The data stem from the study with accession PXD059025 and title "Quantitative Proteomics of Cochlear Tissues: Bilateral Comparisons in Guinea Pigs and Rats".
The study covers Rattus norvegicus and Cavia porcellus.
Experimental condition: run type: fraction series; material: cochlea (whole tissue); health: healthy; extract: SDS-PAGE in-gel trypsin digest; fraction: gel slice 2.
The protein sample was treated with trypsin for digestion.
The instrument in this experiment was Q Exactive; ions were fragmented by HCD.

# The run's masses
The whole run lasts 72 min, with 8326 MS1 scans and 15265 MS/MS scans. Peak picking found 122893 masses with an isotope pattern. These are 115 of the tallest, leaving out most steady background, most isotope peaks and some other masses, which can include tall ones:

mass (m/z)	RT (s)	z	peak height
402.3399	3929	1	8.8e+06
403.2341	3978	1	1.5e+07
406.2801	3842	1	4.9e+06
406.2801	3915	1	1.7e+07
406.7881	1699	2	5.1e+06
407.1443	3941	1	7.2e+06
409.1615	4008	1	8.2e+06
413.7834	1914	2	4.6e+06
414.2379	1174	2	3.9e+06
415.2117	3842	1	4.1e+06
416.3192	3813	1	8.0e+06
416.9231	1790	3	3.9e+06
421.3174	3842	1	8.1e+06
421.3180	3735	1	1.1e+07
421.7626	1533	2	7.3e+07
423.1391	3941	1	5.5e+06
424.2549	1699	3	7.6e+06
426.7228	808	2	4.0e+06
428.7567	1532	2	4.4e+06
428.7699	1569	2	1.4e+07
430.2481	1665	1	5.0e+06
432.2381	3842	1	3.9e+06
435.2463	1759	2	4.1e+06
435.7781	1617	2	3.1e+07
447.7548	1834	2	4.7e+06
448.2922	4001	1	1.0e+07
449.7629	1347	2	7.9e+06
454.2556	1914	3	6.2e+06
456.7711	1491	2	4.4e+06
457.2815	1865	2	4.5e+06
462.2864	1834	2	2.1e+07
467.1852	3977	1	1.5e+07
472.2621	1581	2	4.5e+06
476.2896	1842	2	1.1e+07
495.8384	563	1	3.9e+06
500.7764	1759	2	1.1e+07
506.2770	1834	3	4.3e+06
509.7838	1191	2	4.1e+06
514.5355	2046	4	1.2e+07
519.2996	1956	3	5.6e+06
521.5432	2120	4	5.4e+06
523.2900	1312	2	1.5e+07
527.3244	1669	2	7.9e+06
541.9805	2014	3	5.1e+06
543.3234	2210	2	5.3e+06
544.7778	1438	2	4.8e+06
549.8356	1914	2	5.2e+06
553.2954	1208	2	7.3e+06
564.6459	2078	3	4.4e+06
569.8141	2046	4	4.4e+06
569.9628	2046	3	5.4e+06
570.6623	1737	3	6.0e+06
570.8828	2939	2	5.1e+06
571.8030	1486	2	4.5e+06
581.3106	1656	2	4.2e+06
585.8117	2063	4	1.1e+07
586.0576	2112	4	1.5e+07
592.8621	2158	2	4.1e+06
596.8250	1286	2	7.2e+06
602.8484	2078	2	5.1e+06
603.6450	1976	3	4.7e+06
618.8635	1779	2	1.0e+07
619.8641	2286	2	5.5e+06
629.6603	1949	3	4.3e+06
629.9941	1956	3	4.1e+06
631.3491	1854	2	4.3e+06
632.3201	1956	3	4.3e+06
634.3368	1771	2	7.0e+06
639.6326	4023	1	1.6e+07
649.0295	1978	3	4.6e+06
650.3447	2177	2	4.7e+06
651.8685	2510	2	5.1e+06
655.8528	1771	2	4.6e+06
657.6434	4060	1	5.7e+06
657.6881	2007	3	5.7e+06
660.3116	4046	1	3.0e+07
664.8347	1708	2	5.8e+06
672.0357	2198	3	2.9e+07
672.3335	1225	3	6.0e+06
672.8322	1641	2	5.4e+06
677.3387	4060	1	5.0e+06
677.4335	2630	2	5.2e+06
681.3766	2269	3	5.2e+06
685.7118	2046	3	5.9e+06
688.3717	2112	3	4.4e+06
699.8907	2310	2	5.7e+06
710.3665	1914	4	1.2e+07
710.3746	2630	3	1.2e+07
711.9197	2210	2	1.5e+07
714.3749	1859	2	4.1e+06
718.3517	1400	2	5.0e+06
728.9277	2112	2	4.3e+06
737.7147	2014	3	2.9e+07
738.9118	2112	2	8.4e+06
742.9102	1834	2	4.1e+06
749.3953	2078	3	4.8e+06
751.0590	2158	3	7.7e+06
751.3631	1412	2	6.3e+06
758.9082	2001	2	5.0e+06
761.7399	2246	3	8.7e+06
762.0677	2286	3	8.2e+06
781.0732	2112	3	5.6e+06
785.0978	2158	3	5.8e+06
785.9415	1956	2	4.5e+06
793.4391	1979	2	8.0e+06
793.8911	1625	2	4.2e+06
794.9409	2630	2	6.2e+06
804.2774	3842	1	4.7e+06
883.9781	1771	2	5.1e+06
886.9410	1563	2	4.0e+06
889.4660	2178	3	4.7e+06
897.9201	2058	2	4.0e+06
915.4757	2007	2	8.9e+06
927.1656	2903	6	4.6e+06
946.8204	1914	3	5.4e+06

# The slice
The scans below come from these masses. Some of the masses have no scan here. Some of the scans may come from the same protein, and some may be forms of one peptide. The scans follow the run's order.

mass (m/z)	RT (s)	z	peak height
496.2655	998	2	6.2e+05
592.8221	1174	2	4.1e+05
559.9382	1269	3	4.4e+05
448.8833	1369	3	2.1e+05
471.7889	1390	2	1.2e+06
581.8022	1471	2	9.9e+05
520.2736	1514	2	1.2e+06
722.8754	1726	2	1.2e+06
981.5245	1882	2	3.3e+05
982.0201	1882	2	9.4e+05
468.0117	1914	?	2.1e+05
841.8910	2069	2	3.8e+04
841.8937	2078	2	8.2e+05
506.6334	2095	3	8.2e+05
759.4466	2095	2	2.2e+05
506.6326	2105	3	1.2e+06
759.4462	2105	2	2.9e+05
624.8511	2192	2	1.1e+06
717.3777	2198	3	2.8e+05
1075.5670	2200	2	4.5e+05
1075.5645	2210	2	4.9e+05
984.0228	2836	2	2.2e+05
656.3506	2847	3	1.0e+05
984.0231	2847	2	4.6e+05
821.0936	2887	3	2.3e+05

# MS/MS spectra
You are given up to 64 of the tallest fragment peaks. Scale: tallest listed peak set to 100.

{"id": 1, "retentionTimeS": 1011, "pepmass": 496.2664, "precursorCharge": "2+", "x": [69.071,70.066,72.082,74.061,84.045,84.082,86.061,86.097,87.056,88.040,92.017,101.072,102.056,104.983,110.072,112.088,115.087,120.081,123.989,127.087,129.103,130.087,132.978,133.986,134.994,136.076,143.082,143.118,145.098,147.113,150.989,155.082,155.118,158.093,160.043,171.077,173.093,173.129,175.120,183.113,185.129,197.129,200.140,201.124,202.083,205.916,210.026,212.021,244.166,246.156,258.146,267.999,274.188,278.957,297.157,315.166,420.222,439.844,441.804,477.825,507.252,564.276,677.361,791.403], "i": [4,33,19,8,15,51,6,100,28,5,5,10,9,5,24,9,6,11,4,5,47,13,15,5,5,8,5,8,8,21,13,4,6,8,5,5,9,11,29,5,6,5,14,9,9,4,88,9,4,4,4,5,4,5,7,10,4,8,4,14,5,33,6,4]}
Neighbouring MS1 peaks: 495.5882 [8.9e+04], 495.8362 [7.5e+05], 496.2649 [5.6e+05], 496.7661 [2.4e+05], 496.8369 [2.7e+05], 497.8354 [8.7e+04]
Potential peptides:
* ISNIGSSSAR (prob. 0.99)
Source protein: Collagen alpha-1(XIV) chain (COL14A1, A0A286XTG1, Cavia porcellus)
Peak assignments: y1 at 175.120 | y2 at 246.156 | y4 at 420.222 | y5 at 507.252 | y6 at 564.276 | y7 at 677.361 | y8 at 791.403 | b2 at 201.124 | b3 at 315.166 | y1-NH3 at 158.093 | b2-H2O at 183.113 | b3-H2O at 297.157 | a2 at 173.129 | internal IGS at 258.146 | immonium L/I at 86.097 | immonium N at 87.056 | immonium R-NH3 at 112.088

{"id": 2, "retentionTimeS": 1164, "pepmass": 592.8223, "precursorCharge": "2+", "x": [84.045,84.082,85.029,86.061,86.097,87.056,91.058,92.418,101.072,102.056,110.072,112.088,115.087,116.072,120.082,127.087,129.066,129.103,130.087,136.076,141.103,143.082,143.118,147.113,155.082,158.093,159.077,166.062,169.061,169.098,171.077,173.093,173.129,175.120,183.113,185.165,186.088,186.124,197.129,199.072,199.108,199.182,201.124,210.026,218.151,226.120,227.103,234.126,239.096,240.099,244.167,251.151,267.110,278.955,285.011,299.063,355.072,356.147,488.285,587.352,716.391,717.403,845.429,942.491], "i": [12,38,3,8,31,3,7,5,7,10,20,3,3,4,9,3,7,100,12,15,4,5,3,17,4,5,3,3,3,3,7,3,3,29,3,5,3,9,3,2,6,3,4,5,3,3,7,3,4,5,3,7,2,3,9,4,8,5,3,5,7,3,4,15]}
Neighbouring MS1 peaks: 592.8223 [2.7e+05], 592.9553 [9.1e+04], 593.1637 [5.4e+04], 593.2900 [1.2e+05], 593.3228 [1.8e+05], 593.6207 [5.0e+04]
Potential peptides:
* GGKPEEVVVDR (prob. 0.90)
Source protein: Collagen alpha-1(XIV) chain (COL14A1, A0A286XTG1, Cavia porcellus)
Peak assignments: y1 at 175.120 | y4 at 488.285 | y5 at 587.352 | y6 at 716.391 | y7 at 845.429 | y8 at 942.491 | y1-NH3 at 158.093 | b3-NH3 at 226.120 | a2 at 87.056 | immonium E-H2O at 84.045 | immonium K-NH3 at 84.082 | immonium E at 102.056 | immonium R-NH3 at 112.088

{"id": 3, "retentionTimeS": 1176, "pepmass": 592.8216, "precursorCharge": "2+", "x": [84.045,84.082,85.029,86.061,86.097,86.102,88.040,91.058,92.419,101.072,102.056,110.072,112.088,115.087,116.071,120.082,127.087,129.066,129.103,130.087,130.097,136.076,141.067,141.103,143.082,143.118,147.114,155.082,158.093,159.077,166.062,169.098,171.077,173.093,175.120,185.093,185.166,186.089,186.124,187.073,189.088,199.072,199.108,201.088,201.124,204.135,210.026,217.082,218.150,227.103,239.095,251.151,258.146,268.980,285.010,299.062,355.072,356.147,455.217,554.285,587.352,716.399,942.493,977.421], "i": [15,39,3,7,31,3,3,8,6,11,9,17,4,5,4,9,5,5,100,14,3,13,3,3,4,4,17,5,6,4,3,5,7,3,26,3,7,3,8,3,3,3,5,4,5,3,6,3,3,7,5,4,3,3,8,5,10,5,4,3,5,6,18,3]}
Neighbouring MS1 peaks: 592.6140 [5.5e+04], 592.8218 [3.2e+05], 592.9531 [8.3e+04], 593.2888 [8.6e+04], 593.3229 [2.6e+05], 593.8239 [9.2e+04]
Same precursor as scan 2 and at about the same time. The peaks in common include that scan's y1, y5, y6 and y8.
Potential peptides:
* GGKPEEVVVDR (prob. 0.90)
Source protein: Collagen alpha-1(XIV) chain (COL14A1, A0A286XTG1, Cavia porcellus)
Peak assignments: y1 at 175.120 | y5 at 587.352 | y6 at 716.399 | y8 at 942.493 | y1-NH3 at 158.093 | immonium E-H2O at 84.045 | immonium K-NH3 at 84.082 | immonium D at 88.040 | immonium E at 102.056 | immonium R-NH3 at 112.088

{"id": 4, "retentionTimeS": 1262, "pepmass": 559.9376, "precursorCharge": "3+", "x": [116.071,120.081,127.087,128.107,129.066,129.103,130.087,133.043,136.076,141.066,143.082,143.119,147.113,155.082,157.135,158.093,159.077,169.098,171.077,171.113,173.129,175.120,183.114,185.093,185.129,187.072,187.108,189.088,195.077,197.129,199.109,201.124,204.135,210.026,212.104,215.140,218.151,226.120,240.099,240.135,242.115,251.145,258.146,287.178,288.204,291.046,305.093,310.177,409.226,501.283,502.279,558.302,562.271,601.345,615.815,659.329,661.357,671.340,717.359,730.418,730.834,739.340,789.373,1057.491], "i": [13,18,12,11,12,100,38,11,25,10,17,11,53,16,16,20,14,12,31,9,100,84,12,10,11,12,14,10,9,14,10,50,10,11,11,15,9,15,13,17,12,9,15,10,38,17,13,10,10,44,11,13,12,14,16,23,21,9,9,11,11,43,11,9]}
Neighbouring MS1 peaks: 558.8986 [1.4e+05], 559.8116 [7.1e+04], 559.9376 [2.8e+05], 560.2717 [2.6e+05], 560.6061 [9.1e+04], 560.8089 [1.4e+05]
Potential peptides:
* TVC(+57.02)SGVEEQDREIR (prob. 0.90)
Source protein: Collagen alpha-1(XIV) chain (COL14A1, A0A286XTG1, Cavia porcellus)
Peak assignments: y1 at 175.120 | y2 at 288.204 | y4^2 at 287.178 | y10^2 at 615.815 | y11^2 at 659.329 | y12^2 at 739.340 | b2 at 201.124 | y1-NH3 at 158.093 | y5-NH3 at 671.340 | y8-NH3 at 1057.491 | y12-NH3^2 at 730.834 | b2-H2O at 183.114 | a2 at 173.129 | internal C(+57.02)SG at 305.093 | immonium C(cam) at 133.043

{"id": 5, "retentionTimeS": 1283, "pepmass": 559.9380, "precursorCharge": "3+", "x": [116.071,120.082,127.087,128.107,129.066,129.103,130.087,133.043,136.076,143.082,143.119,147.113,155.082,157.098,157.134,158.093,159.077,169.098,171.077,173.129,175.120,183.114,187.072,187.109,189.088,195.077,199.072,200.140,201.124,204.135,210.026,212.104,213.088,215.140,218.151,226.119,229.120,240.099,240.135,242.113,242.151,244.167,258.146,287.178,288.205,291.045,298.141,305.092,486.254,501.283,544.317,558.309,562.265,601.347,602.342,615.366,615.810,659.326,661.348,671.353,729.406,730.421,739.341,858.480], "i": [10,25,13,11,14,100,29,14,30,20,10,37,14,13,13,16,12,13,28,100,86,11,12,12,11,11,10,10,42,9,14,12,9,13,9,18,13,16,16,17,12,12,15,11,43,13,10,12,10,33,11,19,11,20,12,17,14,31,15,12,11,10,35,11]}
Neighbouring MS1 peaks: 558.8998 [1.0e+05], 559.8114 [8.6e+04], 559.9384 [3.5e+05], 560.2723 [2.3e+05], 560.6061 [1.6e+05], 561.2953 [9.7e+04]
The same precursor as scan 4 and at about the same time. The peaks in common include scan 4's b2, y1, y2, y4^2, y10^2, y11^2 and y12^2.
Potential peptides:
* TVC(+57.02)SGVEEQDREIR (prob. 0.90)
Source protein: Collagen alpha-1(XIV) chain (COL14A1, A0A286XTG1, Cavia porcellus)
Peak assignments: y1 at 175.120 | y2 at 288.205 | y4^2 at 287.178 | y10^2 at 615.810 | y11^2 at 659.326 | y12^2 at 739.341 | b2 at 201.124 | y1-NH3 at 158.093 | y5-NH3 at 671.353 | b2-H2O at 183.114 | a2 at 173.129 | internal C(+57.02)SG at 305.092 | immonium C(cam) at 133.043

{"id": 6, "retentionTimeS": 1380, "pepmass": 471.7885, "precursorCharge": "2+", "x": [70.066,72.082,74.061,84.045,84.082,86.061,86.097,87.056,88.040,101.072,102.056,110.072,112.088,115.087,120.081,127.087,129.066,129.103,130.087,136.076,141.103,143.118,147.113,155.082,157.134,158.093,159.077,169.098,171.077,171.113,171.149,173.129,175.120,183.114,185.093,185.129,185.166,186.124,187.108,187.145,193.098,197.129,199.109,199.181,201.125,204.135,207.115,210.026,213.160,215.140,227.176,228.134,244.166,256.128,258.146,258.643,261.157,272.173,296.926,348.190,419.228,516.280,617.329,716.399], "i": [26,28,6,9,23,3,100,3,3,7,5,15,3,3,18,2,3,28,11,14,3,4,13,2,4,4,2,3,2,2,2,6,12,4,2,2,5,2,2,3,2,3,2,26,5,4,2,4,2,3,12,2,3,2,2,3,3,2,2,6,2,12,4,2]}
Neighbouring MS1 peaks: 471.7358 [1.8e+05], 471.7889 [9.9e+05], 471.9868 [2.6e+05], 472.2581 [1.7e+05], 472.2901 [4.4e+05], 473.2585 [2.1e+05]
Potential peptides:
* LLVTPASGGK (prob. 0.99)
Source protein: Collagen alpha-1(XIV) chain (COL14A1, A0A286XTG1, Cavia porcellus)
Peak assignments: y1 at 147.113 | y2 at 204.135 | y3 at 261.157 | y4 at 348.190 | y5 at 419.228 | y6 at 516.280 | y6^2 at 258.643 | y7 at 617.329 | y8 at 716.399 | b2 at 227.176 | y1-H2O at 129.103 | y1-NH3 at 130.087 | y2-H2O at 186.124 | y2-NH3 at 187.108 | a2 at 199.181 | internal PA-CO at 141.103 | internal AS at 159.077 | internal PA at 169.098 | internal TP-CO at 171.113 | internal VT-CO at 173.129 | internal VT-H2O at 183.114 | internal LV-CO at 185.166 | internal TP at 199.109 | internal VT at 201.125 | internal LV at 213.160 | internal PAS at 256.128 | immonium P at 70.066 | immonium V at 72.082 | immonium T at 74.061 | immonium K-NH3 at 84.082 | immonium L/I at 86.097

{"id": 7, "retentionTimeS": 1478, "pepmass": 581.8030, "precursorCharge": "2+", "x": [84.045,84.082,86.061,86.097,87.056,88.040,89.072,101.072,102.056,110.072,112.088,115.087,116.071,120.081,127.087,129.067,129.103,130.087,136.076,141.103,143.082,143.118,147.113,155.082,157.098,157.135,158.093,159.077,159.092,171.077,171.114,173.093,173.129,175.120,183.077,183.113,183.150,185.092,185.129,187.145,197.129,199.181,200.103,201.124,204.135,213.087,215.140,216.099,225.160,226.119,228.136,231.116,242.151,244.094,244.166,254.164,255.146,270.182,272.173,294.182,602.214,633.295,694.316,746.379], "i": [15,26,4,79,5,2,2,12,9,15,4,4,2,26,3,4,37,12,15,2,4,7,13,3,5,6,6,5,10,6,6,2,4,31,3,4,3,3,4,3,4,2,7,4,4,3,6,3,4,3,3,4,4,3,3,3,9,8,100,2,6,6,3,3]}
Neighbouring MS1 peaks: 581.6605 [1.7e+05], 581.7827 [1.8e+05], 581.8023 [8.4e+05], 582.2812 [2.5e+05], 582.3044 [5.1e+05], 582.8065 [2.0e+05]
Potential peptides:
* VGLAQYSGDPR (prob. 0.95)
Source protein: Collagen alpha-1(XIV) chain (COL14A1, A0A286XTG1, Cavia porcellus)
Peak assignments: y1 at 175.120 | y2 at 272.173 | y6 at 694.316 | b2 at 157.098 | b3 at 270.182 | y1-NH3 at 158.093 | y2-H2O at 254.164 | y2-NH3 at 255.146 | a2 at 129.103 | internal GL-CO at 143.118 | internal LA-CO at 157.135 | internal GL at 171.114 | internal DP-CO at 185.092 | internal LA at 185.129 | internal AQ at 200.103 | internal DP at 213.087 | internal GLA at 242.151 | immonium Q-NH3 at 84.045 | immonium L/I at 86.097 | immonium D at 88.040 | immonium Q at 101.072 | immonium R-NH3 at 112.088 | immonium Y at 136.076

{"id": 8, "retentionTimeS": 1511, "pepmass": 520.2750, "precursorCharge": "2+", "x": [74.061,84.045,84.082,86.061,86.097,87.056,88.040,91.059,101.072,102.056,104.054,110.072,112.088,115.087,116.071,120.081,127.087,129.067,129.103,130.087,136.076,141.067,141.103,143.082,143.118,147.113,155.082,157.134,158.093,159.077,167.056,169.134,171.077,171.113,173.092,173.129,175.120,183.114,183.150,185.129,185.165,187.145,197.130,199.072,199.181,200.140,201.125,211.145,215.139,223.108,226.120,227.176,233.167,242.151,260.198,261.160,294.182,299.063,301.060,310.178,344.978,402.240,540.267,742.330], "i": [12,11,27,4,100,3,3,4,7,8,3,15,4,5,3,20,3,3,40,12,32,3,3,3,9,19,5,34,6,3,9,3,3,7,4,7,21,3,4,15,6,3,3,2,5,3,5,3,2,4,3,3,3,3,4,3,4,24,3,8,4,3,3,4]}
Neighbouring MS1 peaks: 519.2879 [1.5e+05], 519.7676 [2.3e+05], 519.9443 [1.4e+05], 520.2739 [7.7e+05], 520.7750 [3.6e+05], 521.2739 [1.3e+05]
Potential peptides:
* ALLSDTEYK (prob. 0.99)
Source protein: Collagen alpha-1(XIV) chain (COL14A1, A0A286XTG1, Cavia porcellus)
Peak assignments: y1 at 147.113 | y2 at 310.178 | y4 at 540.267 | y6 at 742.330 | b2 at 185.129 | y1-H2O at 129.103 | y1-NH3 at 130.087 | a2 at 157.134 | immonium T at 74.061 | immonium E-H2O at 84.045 | immonium K-NH3 at 84.082 | immonium L/I at 86.097 | immonium D at 88.040 | immonium E at 102.056 | immonium Y at 136.076

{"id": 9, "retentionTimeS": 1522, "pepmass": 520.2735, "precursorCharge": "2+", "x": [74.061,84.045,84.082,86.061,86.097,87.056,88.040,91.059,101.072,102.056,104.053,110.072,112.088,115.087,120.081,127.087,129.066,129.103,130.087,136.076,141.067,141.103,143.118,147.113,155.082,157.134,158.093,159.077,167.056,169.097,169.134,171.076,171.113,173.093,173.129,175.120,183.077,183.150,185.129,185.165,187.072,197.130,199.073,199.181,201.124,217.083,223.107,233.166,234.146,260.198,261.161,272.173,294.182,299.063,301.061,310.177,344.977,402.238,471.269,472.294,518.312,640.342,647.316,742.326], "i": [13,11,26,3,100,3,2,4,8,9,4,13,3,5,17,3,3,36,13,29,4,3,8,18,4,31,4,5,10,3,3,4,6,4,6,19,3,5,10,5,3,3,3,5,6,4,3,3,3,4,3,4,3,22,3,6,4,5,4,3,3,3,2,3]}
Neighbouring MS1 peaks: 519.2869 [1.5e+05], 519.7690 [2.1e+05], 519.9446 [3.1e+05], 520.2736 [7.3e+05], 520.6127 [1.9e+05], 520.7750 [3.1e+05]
The same precursor as scan 8 and at about the same time. Recurring here: scan 8's b2, y1, y2 and y6.
Potential peptides:
* ALLSDTEYK (prob. 0.98)
Source protein: Collagen alpha-1(XIV) chain (COL14A1, A0A286XTG1, Cavia porcellus)
Peak assignments: y1 at 147.113 | y2 at 310.177 | y6 at 742.326 | b2 at 185.129 | y1-H2O at 129.103 | y1-NH3 at 130.087 | a2 at 157.134 | immonium T at 74.061 | immonium E-H2O at 84.045 | immonium K-NH3 at 84.082 | immonium L/I at 86.097 | immonium D at 88.040 | immonium E at 102.056 | immonium Y at 136.076

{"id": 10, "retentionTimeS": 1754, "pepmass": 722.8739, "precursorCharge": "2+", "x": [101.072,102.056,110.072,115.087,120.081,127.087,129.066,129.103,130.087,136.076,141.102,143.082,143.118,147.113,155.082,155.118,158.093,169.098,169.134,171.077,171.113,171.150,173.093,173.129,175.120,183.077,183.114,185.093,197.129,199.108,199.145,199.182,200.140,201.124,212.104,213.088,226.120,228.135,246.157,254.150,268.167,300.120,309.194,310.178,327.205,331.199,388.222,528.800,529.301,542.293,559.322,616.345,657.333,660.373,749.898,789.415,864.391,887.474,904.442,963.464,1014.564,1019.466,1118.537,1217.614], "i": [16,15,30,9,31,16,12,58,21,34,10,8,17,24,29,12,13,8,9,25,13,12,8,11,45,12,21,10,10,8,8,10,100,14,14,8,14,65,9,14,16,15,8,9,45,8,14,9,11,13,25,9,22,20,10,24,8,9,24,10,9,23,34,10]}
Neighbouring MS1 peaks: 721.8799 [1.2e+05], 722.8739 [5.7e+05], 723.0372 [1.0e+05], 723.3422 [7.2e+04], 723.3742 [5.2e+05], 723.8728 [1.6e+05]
Potential peptides:
* NLVVDDETPSSLR (prob. 0.99)
Source protein: Collagen alpha-1(XIV) chain (COL14A1, A0A286XTG1, Cavia porcellus)
Peak assignments: y1 at 175.120 | y5 at 559.322 | y6 at 660.373 | y7 at 789.415 | y8 at 904.442 | y9 at 1019.466 | y10 at 1118.537 | y11 at 1217.614 | b2 at 228.135 | b3 at 327.205 | y1-NH3 at 158.093 | y5-NH3 at 542.293 | y12-NH3^2 at 657.333 | b3-H2O at 309.194 | b3-NH3 at 310.178 | a2 at 200.140 | internal TP-CO at 171.113 | internal VV-CO at 171.150 | internal SL-CO at 173.129 | internal SL-H2O at 183.114 | internal PS at 185.093 | internal TP at 199.108 | internal VV at 199.145 | internal SL at 201.124 | immonium E at 102.056

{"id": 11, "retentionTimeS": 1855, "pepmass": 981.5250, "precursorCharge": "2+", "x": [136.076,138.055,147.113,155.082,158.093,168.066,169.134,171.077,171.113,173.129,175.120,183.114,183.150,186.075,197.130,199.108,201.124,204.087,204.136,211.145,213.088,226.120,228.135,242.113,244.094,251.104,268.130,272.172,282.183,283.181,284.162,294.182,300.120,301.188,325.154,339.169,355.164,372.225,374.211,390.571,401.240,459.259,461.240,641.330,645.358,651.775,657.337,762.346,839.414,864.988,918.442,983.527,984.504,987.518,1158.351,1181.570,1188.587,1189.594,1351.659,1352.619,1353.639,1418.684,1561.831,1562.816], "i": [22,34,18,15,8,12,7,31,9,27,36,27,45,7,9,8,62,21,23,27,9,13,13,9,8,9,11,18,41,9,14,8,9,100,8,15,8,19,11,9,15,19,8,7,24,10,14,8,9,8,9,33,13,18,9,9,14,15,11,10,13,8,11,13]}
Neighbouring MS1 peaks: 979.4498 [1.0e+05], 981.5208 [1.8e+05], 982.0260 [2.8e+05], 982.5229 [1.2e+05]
Potential peptides:
* VTVTPIYSNGEGVSVSAPGK (prob. 0.99)
Source protein: Collagen alpha-1(XIV) chain (COL14A1, A0A286XTG1, Cavia porcellus)
Peak assignments: y1 at 147.113 | y2 at 204.136 | y3 at 301.188 | y4 at 372.225 | y5 at 459.259 | y7 at 645.358 | y11 at 987.518 | y13 at 1188.587 | y14 at 1351.659 | b2 at 201.124 | b4 at 401.240 | y3-NH3 at 284.162 | b2-H2O at 183.114 | b3-H2O at 282.183 | a2 at 173.129 | internal PG at 155.082 | internal TP-CO at 171.113 | internal PI-CO at 183.150 | internal TP at 199.108 | internal PI at 211.145 | internal APG at 226.120 | internal GEG at 244.094 | internal YS at 251.104 | internal PIY at 374.211 | internal PIYS at 461.240 | immonium Y at 136.076 | y13 M+1 at 1189.594

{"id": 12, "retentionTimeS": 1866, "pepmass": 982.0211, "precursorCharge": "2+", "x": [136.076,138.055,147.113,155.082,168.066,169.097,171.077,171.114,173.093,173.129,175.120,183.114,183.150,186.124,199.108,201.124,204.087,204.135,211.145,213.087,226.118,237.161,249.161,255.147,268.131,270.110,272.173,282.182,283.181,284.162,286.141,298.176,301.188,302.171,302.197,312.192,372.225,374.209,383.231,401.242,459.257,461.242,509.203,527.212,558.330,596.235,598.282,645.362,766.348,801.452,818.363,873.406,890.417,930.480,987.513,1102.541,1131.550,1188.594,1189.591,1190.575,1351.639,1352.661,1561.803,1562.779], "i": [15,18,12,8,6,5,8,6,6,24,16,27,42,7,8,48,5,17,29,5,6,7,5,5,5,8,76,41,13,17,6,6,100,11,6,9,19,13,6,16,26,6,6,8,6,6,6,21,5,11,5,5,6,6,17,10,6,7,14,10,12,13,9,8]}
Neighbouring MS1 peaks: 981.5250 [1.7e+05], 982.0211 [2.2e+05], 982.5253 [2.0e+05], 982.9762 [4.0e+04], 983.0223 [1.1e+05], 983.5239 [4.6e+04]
Against scan 11, this peptide measures about 0.99 Da heavier. The peaks in common include scan 11's b4, y1, y2, y3, y4, y5, y7 and y11.
Potential peptides:
* VTVTPIYSN(+0.98)GEGVSVSAPGK (prob. 0.90)
Source protein: Collagen alpha-1(XIV) chain (COL14A1, A0A286XTG1, Cavia porcellus)
Peak assignments: y1 at 147.113 | y2 at 204.135 | y3 at 301.188 | y4 at 372.225 | y5 at 459.257 | y6 at 558.330 | y7 at 645.362 | y9 at 801.452 | y11 at 987.513 | y12 at 1102.541 | y16 at 1562.779 | b2 at 201.124 | b4 at 401.242 | y2-H2O at 186.124 | y3-NH3 at 284.162 | b2-H2O at 183.114 | b3-H2O at 282.182 | b4-H2O at 383.231 | a2 at 173.129 | internal PG at 155.082 | internal AP at 169.097 | internal TP-CO at 171.114 | internal PI-CO at 183.150 | internal TP at 199.108 | internal PI at 211.145 | internal APG at 226.118 | internal EGV-H2O at 268.131 | internal EGV at 286.141 | internal VTP at 298.176 | internal TVT at 302.171 | internal TPI at 312.192 | internal PIY at 374.209 | internal PIYS at 461.242 | immonium Y at 136.076

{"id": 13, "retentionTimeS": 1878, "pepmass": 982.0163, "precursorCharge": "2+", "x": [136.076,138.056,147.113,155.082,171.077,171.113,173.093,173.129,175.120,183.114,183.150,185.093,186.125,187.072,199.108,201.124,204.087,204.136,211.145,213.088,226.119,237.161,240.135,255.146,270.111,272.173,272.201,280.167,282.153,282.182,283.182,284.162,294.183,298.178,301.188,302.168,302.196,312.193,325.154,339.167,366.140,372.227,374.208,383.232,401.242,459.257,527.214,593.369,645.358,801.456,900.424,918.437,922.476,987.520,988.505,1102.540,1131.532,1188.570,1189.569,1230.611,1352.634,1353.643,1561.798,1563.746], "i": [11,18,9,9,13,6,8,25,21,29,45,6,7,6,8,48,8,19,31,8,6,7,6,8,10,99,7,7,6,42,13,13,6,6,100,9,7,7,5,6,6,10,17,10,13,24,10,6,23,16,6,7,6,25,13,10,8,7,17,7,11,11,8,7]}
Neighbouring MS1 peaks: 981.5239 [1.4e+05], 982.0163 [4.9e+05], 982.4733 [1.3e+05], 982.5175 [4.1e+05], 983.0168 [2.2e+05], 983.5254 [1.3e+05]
Same precursor as scan 12 and at about the same time. Recurring here: that scan's y2, y3, y4, y5, y7, y9, y11 and y12.
Potential peptides:
* VTVTPIYSN(+0.98)GEGVSVSAPGK (prob. 0.95)
Source protein: Collagen alpha-1(XIV) chain (COL14A1, A0A286XTG1, Cavia porcellus)
Peak assignments: y1 at 147.113 | y2 at 204.136 | y3 at 301.188 | y4 at 372.227 | y5 at 459.257 | y7 at 645.358 | y9 at 801.456 | y11 at 987.520 | y12 at 1102.540 | y13 at 1189.569 | y14 at 1352.634 | b2 at 201.124 | b4 at 401.242 | y2-H2O at 186.125 | y3-NH3 at 284.162 | b2-H2O at 183.114 | b3-H2O at 282.182 | b4-H2O at 383.232 | b6-H2O at 593.369 | a2 at 173.129 | a3 at 272.201 | internal PG at 155.082 | internal TP-CO at 171.113 | internal PI-CO at 183.150 | internal GE at 187.072 | internal TP at 199.108 | internal PI at 211.145 | internal APG at 226.119 | internal VTP-H2O at 280.167 | internal TPI-H2O at 294.183 | internal VTP at 298.178 | internal TPI at 312.193 | internal PIY at 374.208 | immonium Y at 136.076 | y14 M+1 at 1353.643

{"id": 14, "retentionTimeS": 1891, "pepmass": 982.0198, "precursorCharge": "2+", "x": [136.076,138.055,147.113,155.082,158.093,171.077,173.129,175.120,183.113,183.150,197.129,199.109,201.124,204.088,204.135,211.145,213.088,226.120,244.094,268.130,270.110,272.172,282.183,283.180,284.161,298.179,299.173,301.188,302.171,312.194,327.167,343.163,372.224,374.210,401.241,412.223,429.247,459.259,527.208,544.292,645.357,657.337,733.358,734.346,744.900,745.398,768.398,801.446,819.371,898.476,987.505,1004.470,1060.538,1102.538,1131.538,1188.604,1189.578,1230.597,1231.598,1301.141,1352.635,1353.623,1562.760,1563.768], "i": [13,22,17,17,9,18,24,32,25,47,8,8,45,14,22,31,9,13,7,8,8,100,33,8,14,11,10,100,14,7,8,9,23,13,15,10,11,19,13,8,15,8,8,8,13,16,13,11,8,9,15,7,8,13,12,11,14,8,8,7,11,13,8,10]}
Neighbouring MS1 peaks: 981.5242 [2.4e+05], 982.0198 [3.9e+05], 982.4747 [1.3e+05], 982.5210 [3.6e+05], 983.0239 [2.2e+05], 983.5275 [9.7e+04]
Same precursor as scan 12 and at about the same time. Shared peaks include that scan's y3, y4, y5, y7, y9, y11, y12 and y16.
Potential peptides:
* VTVTPIYSN(+0.98)GEGVSVSAPGK (prob. 0.99)
Source protein: Collagen alpha-1(XIV) chain (COL14A1, A0A286XTG1, Cavia porcellus)
Peak assignments: y1 at 147.113 | y2 at 204.135 | y3 at 301.188 | y4 at 372.224 | y5 at 459.259 | y7 at 645.357 | y9 at 801.446 | y11 at 987.505 | y12 at 1102.538 | y13 at 1189.578 | y14 at 1352.635 | y15^2 at 733.358 | y16 at 1562.760 | b2 at 201.124 | b4 at 401.241 | y3-NH3 at 284.161 | b2-H2O at 183.113 | b3-H2O at 282.183 | a2 at 173.129 | internal PG at 155.082 | internal PI-CO at 183.150 | internal TP at 199.109 | internal PI at 211.145 | internal APG at 226.120 | internal GEG at 244.094 | internal VTP at 298.179 | internal TVT at 302.171 | internal TPI at 312.194 | internal GEGV at 343.163 | internal PIY at 374.210 | immonium Y at 136.076 | y16 M+1 at 1563.768

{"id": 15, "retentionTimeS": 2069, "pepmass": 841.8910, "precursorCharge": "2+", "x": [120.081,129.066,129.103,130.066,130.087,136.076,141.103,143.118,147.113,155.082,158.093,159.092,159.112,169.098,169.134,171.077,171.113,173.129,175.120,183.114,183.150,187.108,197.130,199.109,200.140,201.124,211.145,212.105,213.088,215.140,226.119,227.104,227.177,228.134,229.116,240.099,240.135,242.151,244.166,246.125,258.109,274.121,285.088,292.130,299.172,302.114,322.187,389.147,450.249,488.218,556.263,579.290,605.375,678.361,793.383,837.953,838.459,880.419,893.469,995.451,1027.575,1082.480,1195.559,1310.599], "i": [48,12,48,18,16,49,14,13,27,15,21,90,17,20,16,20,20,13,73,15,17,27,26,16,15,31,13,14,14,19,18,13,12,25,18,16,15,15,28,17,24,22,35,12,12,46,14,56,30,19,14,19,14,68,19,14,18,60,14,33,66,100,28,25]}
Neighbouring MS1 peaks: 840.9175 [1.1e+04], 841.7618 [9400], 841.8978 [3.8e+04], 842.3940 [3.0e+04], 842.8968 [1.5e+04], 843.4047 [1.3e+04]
Potential peptides:
* VSWDISDSDVEQFR (prob. 0.99)
Source protein: Collagen alpha-1(XIV) chain (COL14A1, A0A286XTG1, Cavia porcellus)
Peak assignments: y1 at 175.120 | y2 at 322.187 | y3 at 450.249 | y4 at 579.290 | y5 at 678.361 | y6 at 793.383 | y7 at 880.419 | y8 at 995.451 | y9 at 1082.480 | y10 at 1195.559 | y11 at 1310.599 | b2 at 187.108 | b4 at 488.218 | y1-NH3 at 158.093 | b2-H2O at 169.098 | a2 at 159.112 | internal IS-CO at 173.129 | internal IS-H2O at 183.114 | internal IS at 201.124 | internal EQ-H2O at 240.099 | internal SW-CO at 246.125 | internal EQ at 258.109 | internal SW at 274.121 | internal WD at 302.114 | internal SWD at 389.147 | immonium F at 120.081 | immonium W at 159.092

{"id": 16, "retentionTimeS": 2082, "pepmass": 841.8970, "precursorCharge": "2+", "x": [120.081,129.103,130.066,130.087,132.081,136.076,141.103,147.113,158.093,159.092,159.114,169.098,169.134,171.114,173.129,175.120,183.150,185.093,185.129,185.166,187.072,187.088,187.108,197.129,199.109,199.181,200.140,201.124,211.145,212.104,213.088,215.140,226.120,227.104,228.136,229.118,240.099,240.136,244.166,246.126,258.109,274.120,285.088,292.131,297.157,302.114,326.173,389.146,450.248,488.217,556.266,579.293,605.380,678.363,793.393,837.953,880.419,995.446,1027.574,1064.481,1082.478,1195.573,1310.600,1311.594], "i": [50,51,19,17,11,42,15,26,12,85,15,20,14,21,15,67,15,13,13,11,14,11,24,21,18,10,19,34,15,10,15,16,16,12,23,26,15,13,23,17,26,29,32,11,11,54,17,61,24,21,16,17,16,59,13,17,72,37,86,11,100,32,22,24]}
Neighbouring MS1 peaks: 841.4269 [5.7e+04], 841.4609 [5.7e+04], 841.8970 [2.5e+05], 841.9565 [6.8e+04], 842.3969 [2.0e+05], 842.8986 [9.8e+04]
Same precursor as scan 15 and at about the same time. Recurring here: that scan's y4, y5, y6, y7, y8, y9, y10 and y11.
Potential peptides:
* VSWDISDSDVEQFR (prob. 0.99)
Source protein: Collagen alpha-1(XIV) chain (COL14A1, A0A286XTG1, Cavia porcellus)
Peak assignments: y1 at 175.120 | y3 at 450.248 | y4 at 579.293 | y5 at 678.363 | y6 at 793.393 | y7 at 880.419 | y8 at 995.446 | y9 at 1082.478 | y10 at 1195.573 | y11 at 1310.600 | b2 at 187.108 | b4 at 488.217 | y1-NH3 at 158.093 | y9-H2O at 1064.481 | b2-H2O at 169.098 | a2 at 159.114 | internal IS-CO at 173.129 | internal IS at 201.124 | internal DI at 229.118 | internal EQ-H2O at 240.099 | internal SW-CO at 246.126 | internal EQ at 258.109 | internal SW at 274.120 | internal WD at 302.114 | internal SWD at 389.146 | immonium F at 120.081 | immonium W at 159.092 | y11 M+1 at 1311.594

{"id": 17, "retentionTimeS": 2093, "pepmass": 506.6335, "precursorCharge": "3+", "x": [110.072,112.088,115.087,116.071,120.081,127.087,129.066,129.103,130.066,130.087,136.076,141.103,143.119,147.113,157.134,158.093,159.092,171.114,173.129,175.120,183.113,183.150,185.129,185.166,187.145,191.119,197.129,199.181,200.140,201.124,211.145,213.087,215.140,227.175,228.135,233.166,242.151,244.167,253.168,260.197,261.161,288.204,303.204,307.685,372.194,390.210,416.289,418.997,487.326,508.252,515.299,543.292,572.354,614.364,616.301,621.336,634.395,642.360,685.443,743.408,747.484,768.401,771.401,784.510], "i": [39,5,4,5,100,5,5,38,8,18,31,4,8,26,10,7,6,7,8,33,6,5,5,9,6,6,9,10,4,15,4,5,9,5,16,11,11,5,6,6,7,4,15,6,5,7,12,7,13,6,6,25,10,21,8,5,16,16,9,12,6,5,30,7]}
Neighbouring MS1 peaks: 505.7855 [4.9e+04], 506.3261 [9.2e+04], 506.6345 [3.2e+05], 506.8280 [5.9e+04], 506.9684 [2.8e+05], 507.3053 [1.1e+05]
Potential peptides:
* LRESGVELFAIGVK (prob. 0.99)
Source protein: Collagen alpha-1(XIV) chain (COL14A1, A0A286XTG1, Cavia porcellus)
Peak assignments: y1 at 147.113 | y3 at 303.204 | y4 at 416.289 | y5 at 487.326 | y5^2 at 244.167 | y6 at 634.395 | y7 at 747.484 | b5 at 543.292 | b6 at 642.360 | b7 at 771.401 | y1-H2O at 129.103 | y1-NH3 at 130.087 | b2-NH3 at 253.168 | b2-NH3^2 at 127.087 | b3-H2O^2 at 191.119 | a5 at 515.299 | a6 at 614.364 | a7 at 743.408 | internal AIG at 242.151 | immonium R-NH3 at 112.088 | immonium F at 120.081

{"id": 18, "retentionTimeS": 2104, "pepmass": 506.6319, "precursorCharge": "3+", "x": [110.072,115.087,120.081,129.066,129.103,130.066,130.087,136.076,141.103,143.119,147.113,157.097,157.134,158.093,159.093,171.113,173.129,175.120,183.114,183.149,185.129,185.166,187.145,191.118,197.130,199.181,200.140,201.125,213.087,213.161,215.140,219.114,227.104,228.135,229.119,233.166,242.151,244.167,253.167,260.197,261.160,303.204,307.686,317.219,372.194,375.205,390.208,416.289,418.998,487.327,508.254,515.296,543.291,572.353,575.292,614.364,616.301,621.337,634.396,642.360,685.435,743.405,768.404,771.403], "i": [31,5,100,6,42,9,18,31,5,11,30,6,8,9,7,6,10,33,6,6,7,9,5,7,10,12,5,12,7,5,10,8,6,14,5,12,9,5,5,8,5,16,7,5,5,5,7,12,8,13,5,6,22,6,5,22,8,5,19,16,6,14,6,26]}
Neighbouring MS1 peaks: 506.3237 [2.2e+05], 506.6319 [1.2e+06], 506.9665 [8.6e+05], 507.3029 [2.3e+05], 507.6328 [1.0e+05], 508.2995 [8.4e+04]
Same precursor as scan 17 and at about the same time. The peaks in common include that scan's b6, b7, y1, y3, y4, y5, y5^2 and y6.
Potential peptides:
* LRESGVELFAIGVK (prob. 0.99)
Source protein: Collagen alpha-1(XIV) chain (COL14A1, A0A286XTG1, Cavia porcellus)
Peak assignments: y1 at 147.113 | y3 at 303.204 | y4 at 416.289 | y5 at 487.327 | y5^2 at 244.167 | y6 at 634.396 | b5 at 543.291 | b6 at 642.360 | b7 at 771.403 | y1-H2O at 129.103 | y1-NH3 at 130.087 | b2-NH3 at 253.167 | b3-H2O^2 at 191.118 | a5 at 515.296 | a6 at 614.364 | a7 at 743.405 | internal AIG at 242.151 | immonium F at 120.081

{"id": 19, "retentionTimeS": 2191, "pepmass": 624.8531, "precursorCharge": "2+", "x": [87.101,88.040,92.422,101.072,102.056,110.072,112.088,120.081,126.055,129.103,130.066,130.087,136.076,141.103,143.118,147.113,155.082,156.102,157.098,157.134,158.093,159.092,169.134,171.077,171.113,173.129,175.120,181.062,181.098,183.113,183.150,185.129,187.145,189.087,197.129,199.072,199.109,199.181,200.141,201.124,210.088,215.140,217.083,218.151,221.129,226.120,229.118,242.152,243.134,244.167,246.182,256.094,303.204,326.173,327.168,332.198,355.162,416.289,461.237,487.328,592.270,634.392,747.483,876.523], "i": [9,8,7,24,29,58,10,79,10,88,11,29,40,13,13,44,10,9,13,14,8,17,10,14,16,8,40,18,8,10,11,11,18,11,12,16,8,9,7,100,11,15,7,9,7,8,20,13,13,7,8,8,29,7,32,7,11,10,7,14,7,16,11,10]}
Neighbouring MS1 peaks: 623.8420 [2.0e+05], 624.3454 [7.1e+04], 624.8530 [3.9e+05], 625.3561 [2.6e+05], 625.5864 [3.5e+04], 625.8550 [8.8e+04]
Relative to scan 18, this peptide measures about 269.18 Da lighter. Shared peaks include that scan's y1, y3, y4, y5 and y6.
Potential peptides:
* ESGVELFAIGVK (prob. 0.99)
Source protein: Collagen alpha-1(XIV) chain (COL14A1, A0A286XTG1, Cavia porcellus)
Peak assignments: y1 at 147.113 | y2 at 246.182 | y3 at 303.204 | y4 at 416.289 | y5 at 487.328 | y6 at 634.392 | y7 at 747.483 | y8 at 876.523 | b2 at 217.083 | y1-H2O at 129.103 | y1-NH3 at 130.087 | b2-H2O at 199.072 | b3-H2O at 256.094 | b4-H2O at 355.162 | a1 at 102.056 | a2 at 189.087 | internal AIG at 242.152 | internal LFA at 332.198 | immonium F at 120.081

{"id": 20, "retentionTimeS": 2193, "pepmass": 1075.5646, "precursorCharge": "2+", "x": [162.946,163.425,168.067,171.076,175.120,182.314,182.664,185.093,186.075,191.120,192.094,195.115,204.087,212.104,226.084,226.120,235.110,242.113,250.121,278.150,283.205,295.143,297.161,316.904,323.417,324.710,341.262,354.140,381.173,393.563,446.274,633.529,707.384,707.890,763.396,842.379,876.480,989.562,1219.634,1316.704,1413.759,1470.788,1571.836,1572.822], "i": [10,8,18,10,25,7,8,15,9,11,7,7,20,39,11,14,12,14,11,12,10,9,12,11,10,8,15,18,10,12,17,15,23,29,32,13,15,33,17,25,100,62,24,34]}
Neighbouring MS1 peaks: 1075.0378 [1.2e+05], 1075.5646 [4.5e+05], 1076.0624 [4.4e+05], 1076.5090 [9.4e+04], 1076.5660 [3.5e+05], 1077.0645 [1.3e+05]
Potential peptides:
* ASAFTTTGPPTELITSEVTAR (prob. 0.99)
Source protein: Collagen alpha-1(XIV) chain (COL14A1, A0A286XTG1, Cavia porcellus)
Peak assignments: y1 at 175.120 | y4 at 446.274 | y7 at 763.396 | y8 at 876.480 | y9 at 989.562 | y11 at 1219.634 | y12 at 1316.704 | y13 at 1413.759 | y13^2 at 707.384 | y14 at 1470.788 | y15 at 1571.836 | b3-H2O at 212.104 | internal PP at 195.115 | y13^2 M+1 at 707.890

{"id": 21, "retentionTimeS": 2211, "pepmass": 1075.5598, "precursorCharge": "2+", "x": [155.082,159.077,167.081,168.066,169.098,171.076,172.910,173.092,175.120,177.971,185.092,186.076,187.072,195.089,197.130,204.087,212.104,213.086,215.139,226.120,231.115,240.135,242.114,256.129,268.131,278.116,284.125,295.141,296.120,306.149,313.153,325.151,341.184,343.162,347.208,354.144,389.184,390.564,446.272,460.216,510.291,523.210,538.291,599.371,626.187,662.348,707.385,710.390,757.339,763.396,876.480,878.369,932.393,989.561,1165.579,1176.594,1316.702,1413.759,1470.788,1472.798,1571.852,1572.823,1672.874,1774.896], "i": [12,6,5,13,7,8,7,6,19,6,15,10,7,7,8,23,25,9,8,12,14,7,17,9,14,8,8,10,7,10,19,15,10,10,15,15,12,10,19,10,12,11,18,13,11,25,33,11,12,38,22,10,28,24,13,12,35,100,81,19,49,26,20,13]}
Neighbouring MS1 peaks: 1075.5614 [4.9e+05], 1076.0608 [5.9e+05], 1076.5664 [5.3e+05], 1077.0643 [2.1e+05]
The same precursor as scan 20 and at about the same time. The peaks in common include that scan's y7, y8, y9, y12, y13, y13^2, y14 and y15.
Potential peptides:
* ASAFTTTGPPTELITSEVTAR (prob. 0.99)
Source protein: Collagen alpha-1(XIV) chain (COL14A1, A0A286XTG1, Cavia porcellus)
Peak assignments: y1 at 175.120 | y3 at 347.208 | y4 at 446.272 | y6 at 662.348 | y7 at 763.396 | y8 at 876.480 | y9 at 989.561 | y12 at 1316.702 | y13 at 1413.759 | y13^2 at 707.385 | y14 at 1470.788 | y15 at 1571.852 | y16 at 1672.874 | b2 at 159.077 | b3-H2O at 212.104 | b5-H2O at 460.216 | internal GP at 155.082 | internal TA at 173.092 | internal IT-H2O at 197.130 | internal IT at 215.139 | internal TGP at 256.129 | internal PPTEL at 538.291

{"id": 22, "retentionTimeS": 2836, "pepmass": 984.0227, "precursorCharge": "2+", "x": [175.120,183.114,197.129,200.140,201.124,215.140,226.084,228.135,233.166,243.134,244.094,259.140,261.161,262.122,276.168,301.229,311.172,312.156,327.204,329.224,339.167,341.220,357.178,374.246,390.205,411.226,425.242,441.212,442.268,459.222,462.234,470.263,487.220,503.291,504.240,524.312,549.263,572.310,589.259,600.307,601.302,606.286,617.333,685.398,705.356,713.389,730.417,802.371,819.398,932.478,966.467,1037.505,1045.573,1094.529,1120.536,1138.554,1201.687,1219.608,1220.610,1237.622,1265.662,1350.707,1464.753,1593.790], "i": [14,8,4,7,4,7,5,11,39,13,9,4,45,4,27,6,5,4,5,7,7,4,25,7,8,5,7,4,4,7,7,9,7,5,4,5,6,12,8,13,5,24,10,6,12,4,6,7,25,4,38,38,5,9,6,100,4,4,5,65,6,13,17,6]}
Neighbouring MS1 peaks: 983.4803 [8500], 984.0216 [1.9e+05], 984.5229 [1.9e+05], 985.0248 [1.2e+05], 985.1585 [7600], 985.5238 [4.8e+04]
Potential peptides:
* LFLENLVTAFNVGSGETR (prob. 0.99)
Source protein: Collagen alpha-1(XIV) chain (COL14A1, A0A286XTG1, Cavia porcellus)
Peak assignments: y1 at 175.120 | y2 at 276.168 | y4 at 462.234 | y5 at 549.263 | y6 at 606.286 | y7 at 705.356 | y8 at 819.398 | y9 at 966.467 | y10 at 1037.505 | y11 at 1138.554 | y12 at 1237.622 | y13 at 1350.707 | y14 at 1464.753 | y15 at 1593.790 | b2 at 261.161 | b3 at 374.246 | b4 at 503.291 | b5 at 617.333 | b6 at 730.417 | y2-NH3 at 259.140 | y6-NH3 at 589.259 | y8-NH3 at 802.371 | y11-H2O at 1120.536 | y12-H2O at 1219.608 | b5-NH3 at 600.307 | b6-NH3 at 713.389 | a2 at 233.166 | internal VT-H2O at 183.114 | internal NL-CO at 200.140 | internal VT at 201.124 | internal LE-CO at 215.140 | internal EN-H2O at 226.084 | internal NL at 228.135 | internal LE at 243.134 | internal EN at 244.094 | internal FN at 262.122 | internal NLV at 327.204 | internal LEN-H2O at 339.167 | internal LEN at 357.178 | internal FLE at 390.205 | internal LENL at 470.263 | y12-H2O M+1 at 1220.610

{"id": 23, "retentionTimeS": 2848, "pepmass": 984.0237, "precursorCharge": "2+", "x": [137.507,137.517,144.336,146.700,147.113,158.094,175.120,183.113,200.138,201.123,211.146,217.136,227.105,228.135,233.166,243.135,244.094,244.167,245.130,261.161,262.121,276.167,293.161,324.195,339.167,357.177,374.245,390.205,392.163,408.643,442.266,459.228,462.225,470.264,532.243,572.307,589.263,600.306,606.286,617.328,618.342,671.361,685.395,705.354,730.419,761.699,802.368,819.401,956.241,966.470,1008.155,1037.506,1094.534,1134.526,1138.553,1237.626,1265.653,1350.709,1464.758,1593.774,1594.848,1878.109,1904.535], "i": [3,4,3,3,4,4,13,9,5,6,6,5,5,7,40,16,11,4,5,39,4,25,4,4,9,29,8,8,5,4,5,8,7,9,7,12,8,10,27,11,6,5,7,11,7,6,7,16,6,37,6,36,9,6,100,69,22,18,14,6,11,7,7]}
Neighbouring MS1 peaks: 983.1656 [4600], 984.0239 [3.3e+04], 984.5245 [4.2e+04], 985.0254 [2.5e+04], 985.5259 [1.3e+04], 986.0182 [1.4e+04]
The same precursor as scan 22 and at about the same time. Shared peaks include that scan's y7, y8, y9, y10, y11, y12, y13 and y14.
Potential peptides:
* LFLENLVTAFNVGSGETR (prob. 0.99)
Source protein: Collagen alpha-1(XIV) chain (COL14A1, A0A286XTG1, Cavia porcellus)
Peak assignments: y1 at 175.120 | y2 at 276.167 | y6 at 606.286 | y7 at 705.354 | y8 at 819.401 | y9 at 966.470 | y10 at 1037.506 | y11 at 1138.553 | y12 at 1237.626 | y13 at 1350.709 | y14 at 1464.758 | b2 at 261.161 | b3 at 374.245 | b5 at 617.328 | b6 at 730.419 | y1-NH3 at 158.094 | y5-NH3 at 532.243 | y6-NH3 at 589.263 | y8-NH3 at 802.368 | b5-NH3 at 600.306 | a2 at 233.166 | internal VT-H2O at 183.113 | internal NL-CO at 200.138 | internal VT at 201.123 | internal NL at 228.135 | internal LE at 243.135 | internal EN at 244.094 | internal FN at 262.121 | internal LEN-H2O at 339.167 | internal LEN at 357.177 | internal FLE at 390.205 | internal LENL at 470.264

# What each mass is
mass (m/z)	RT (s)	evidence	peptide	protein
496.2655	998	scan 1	ISNIGSSSAR	COL14A1
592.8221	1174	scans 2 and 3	GGKPEEVVVDR	COL14A1
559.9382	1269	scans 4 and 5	TVC(+57.02)SGVEEQDREIR	COL14A1
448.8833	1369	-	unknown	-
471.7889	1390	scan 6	LLVTPASGGK	COL14A1
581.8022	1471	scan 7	VGLAQYSGDPR	COL14A1
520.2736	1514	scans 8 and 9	ALLSDTEYK	COL14A1
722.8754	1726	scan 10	NLVVDDETPSSLR	COL14A1
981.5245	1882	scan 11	VTVTPIYSNGEGVSVSAPGK	COL14A1
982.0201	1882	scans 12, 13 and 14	VTVTPIYSN(+0.98)GEGVSVSAPGK	COL14A1
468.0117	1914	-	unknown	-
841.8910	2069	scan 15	VSWDISDSDVEQFR	COL14A1
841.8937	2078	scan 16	VSWDISDSDVEQFR	COL14A1
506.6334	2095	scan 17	LRESGVELFAIGVK	COL14A1
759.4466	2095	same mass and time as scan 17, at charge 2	LRESGVELFAIGVK	COL14A1
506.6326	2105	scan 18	LRESGVELFAIGVK	COL14A1
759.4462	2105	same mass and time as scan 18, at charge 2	LRESGVELFAIGVK	COL14A1
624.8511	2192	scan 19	ESGVELFAIGVK	COL14A1
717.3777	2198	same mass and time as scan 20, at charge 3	ASAFTTTGPPTELITSEVTAR	COL14A1
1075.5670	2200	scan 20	ASAFTTTGPPTELITSEVTAR	COL14A1
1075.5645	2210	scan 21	ASAFTTTGPPTELITSEVTAR	COL14A1
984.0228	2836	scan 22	LFLENLVTAFNVGSGETR	COL14A1
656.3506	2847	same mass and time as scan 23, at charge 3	LFLENLVTAFNVGSGETR	COL14A1
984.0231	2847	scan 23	LFLENLVTAFNVGSGETR	COL14A1
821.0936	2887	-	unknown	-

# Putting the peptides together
- Scans 1, 2, 3, 4, 5, 6, 7, 8, 9, 10, 11, 12, 13, 14, 15, 16, 17, 18, 19, 20, 21, 22 and 23: 13 peptides of Collagen alpha-1(XIV) chain (COL14A1, A0A286XTG1, Cavia porcellus). These scans cover residues 62-71, 180-208, 283-296, 334-368, 393-403, 544-553, 741-767 and 798-826 of its 1800 residues.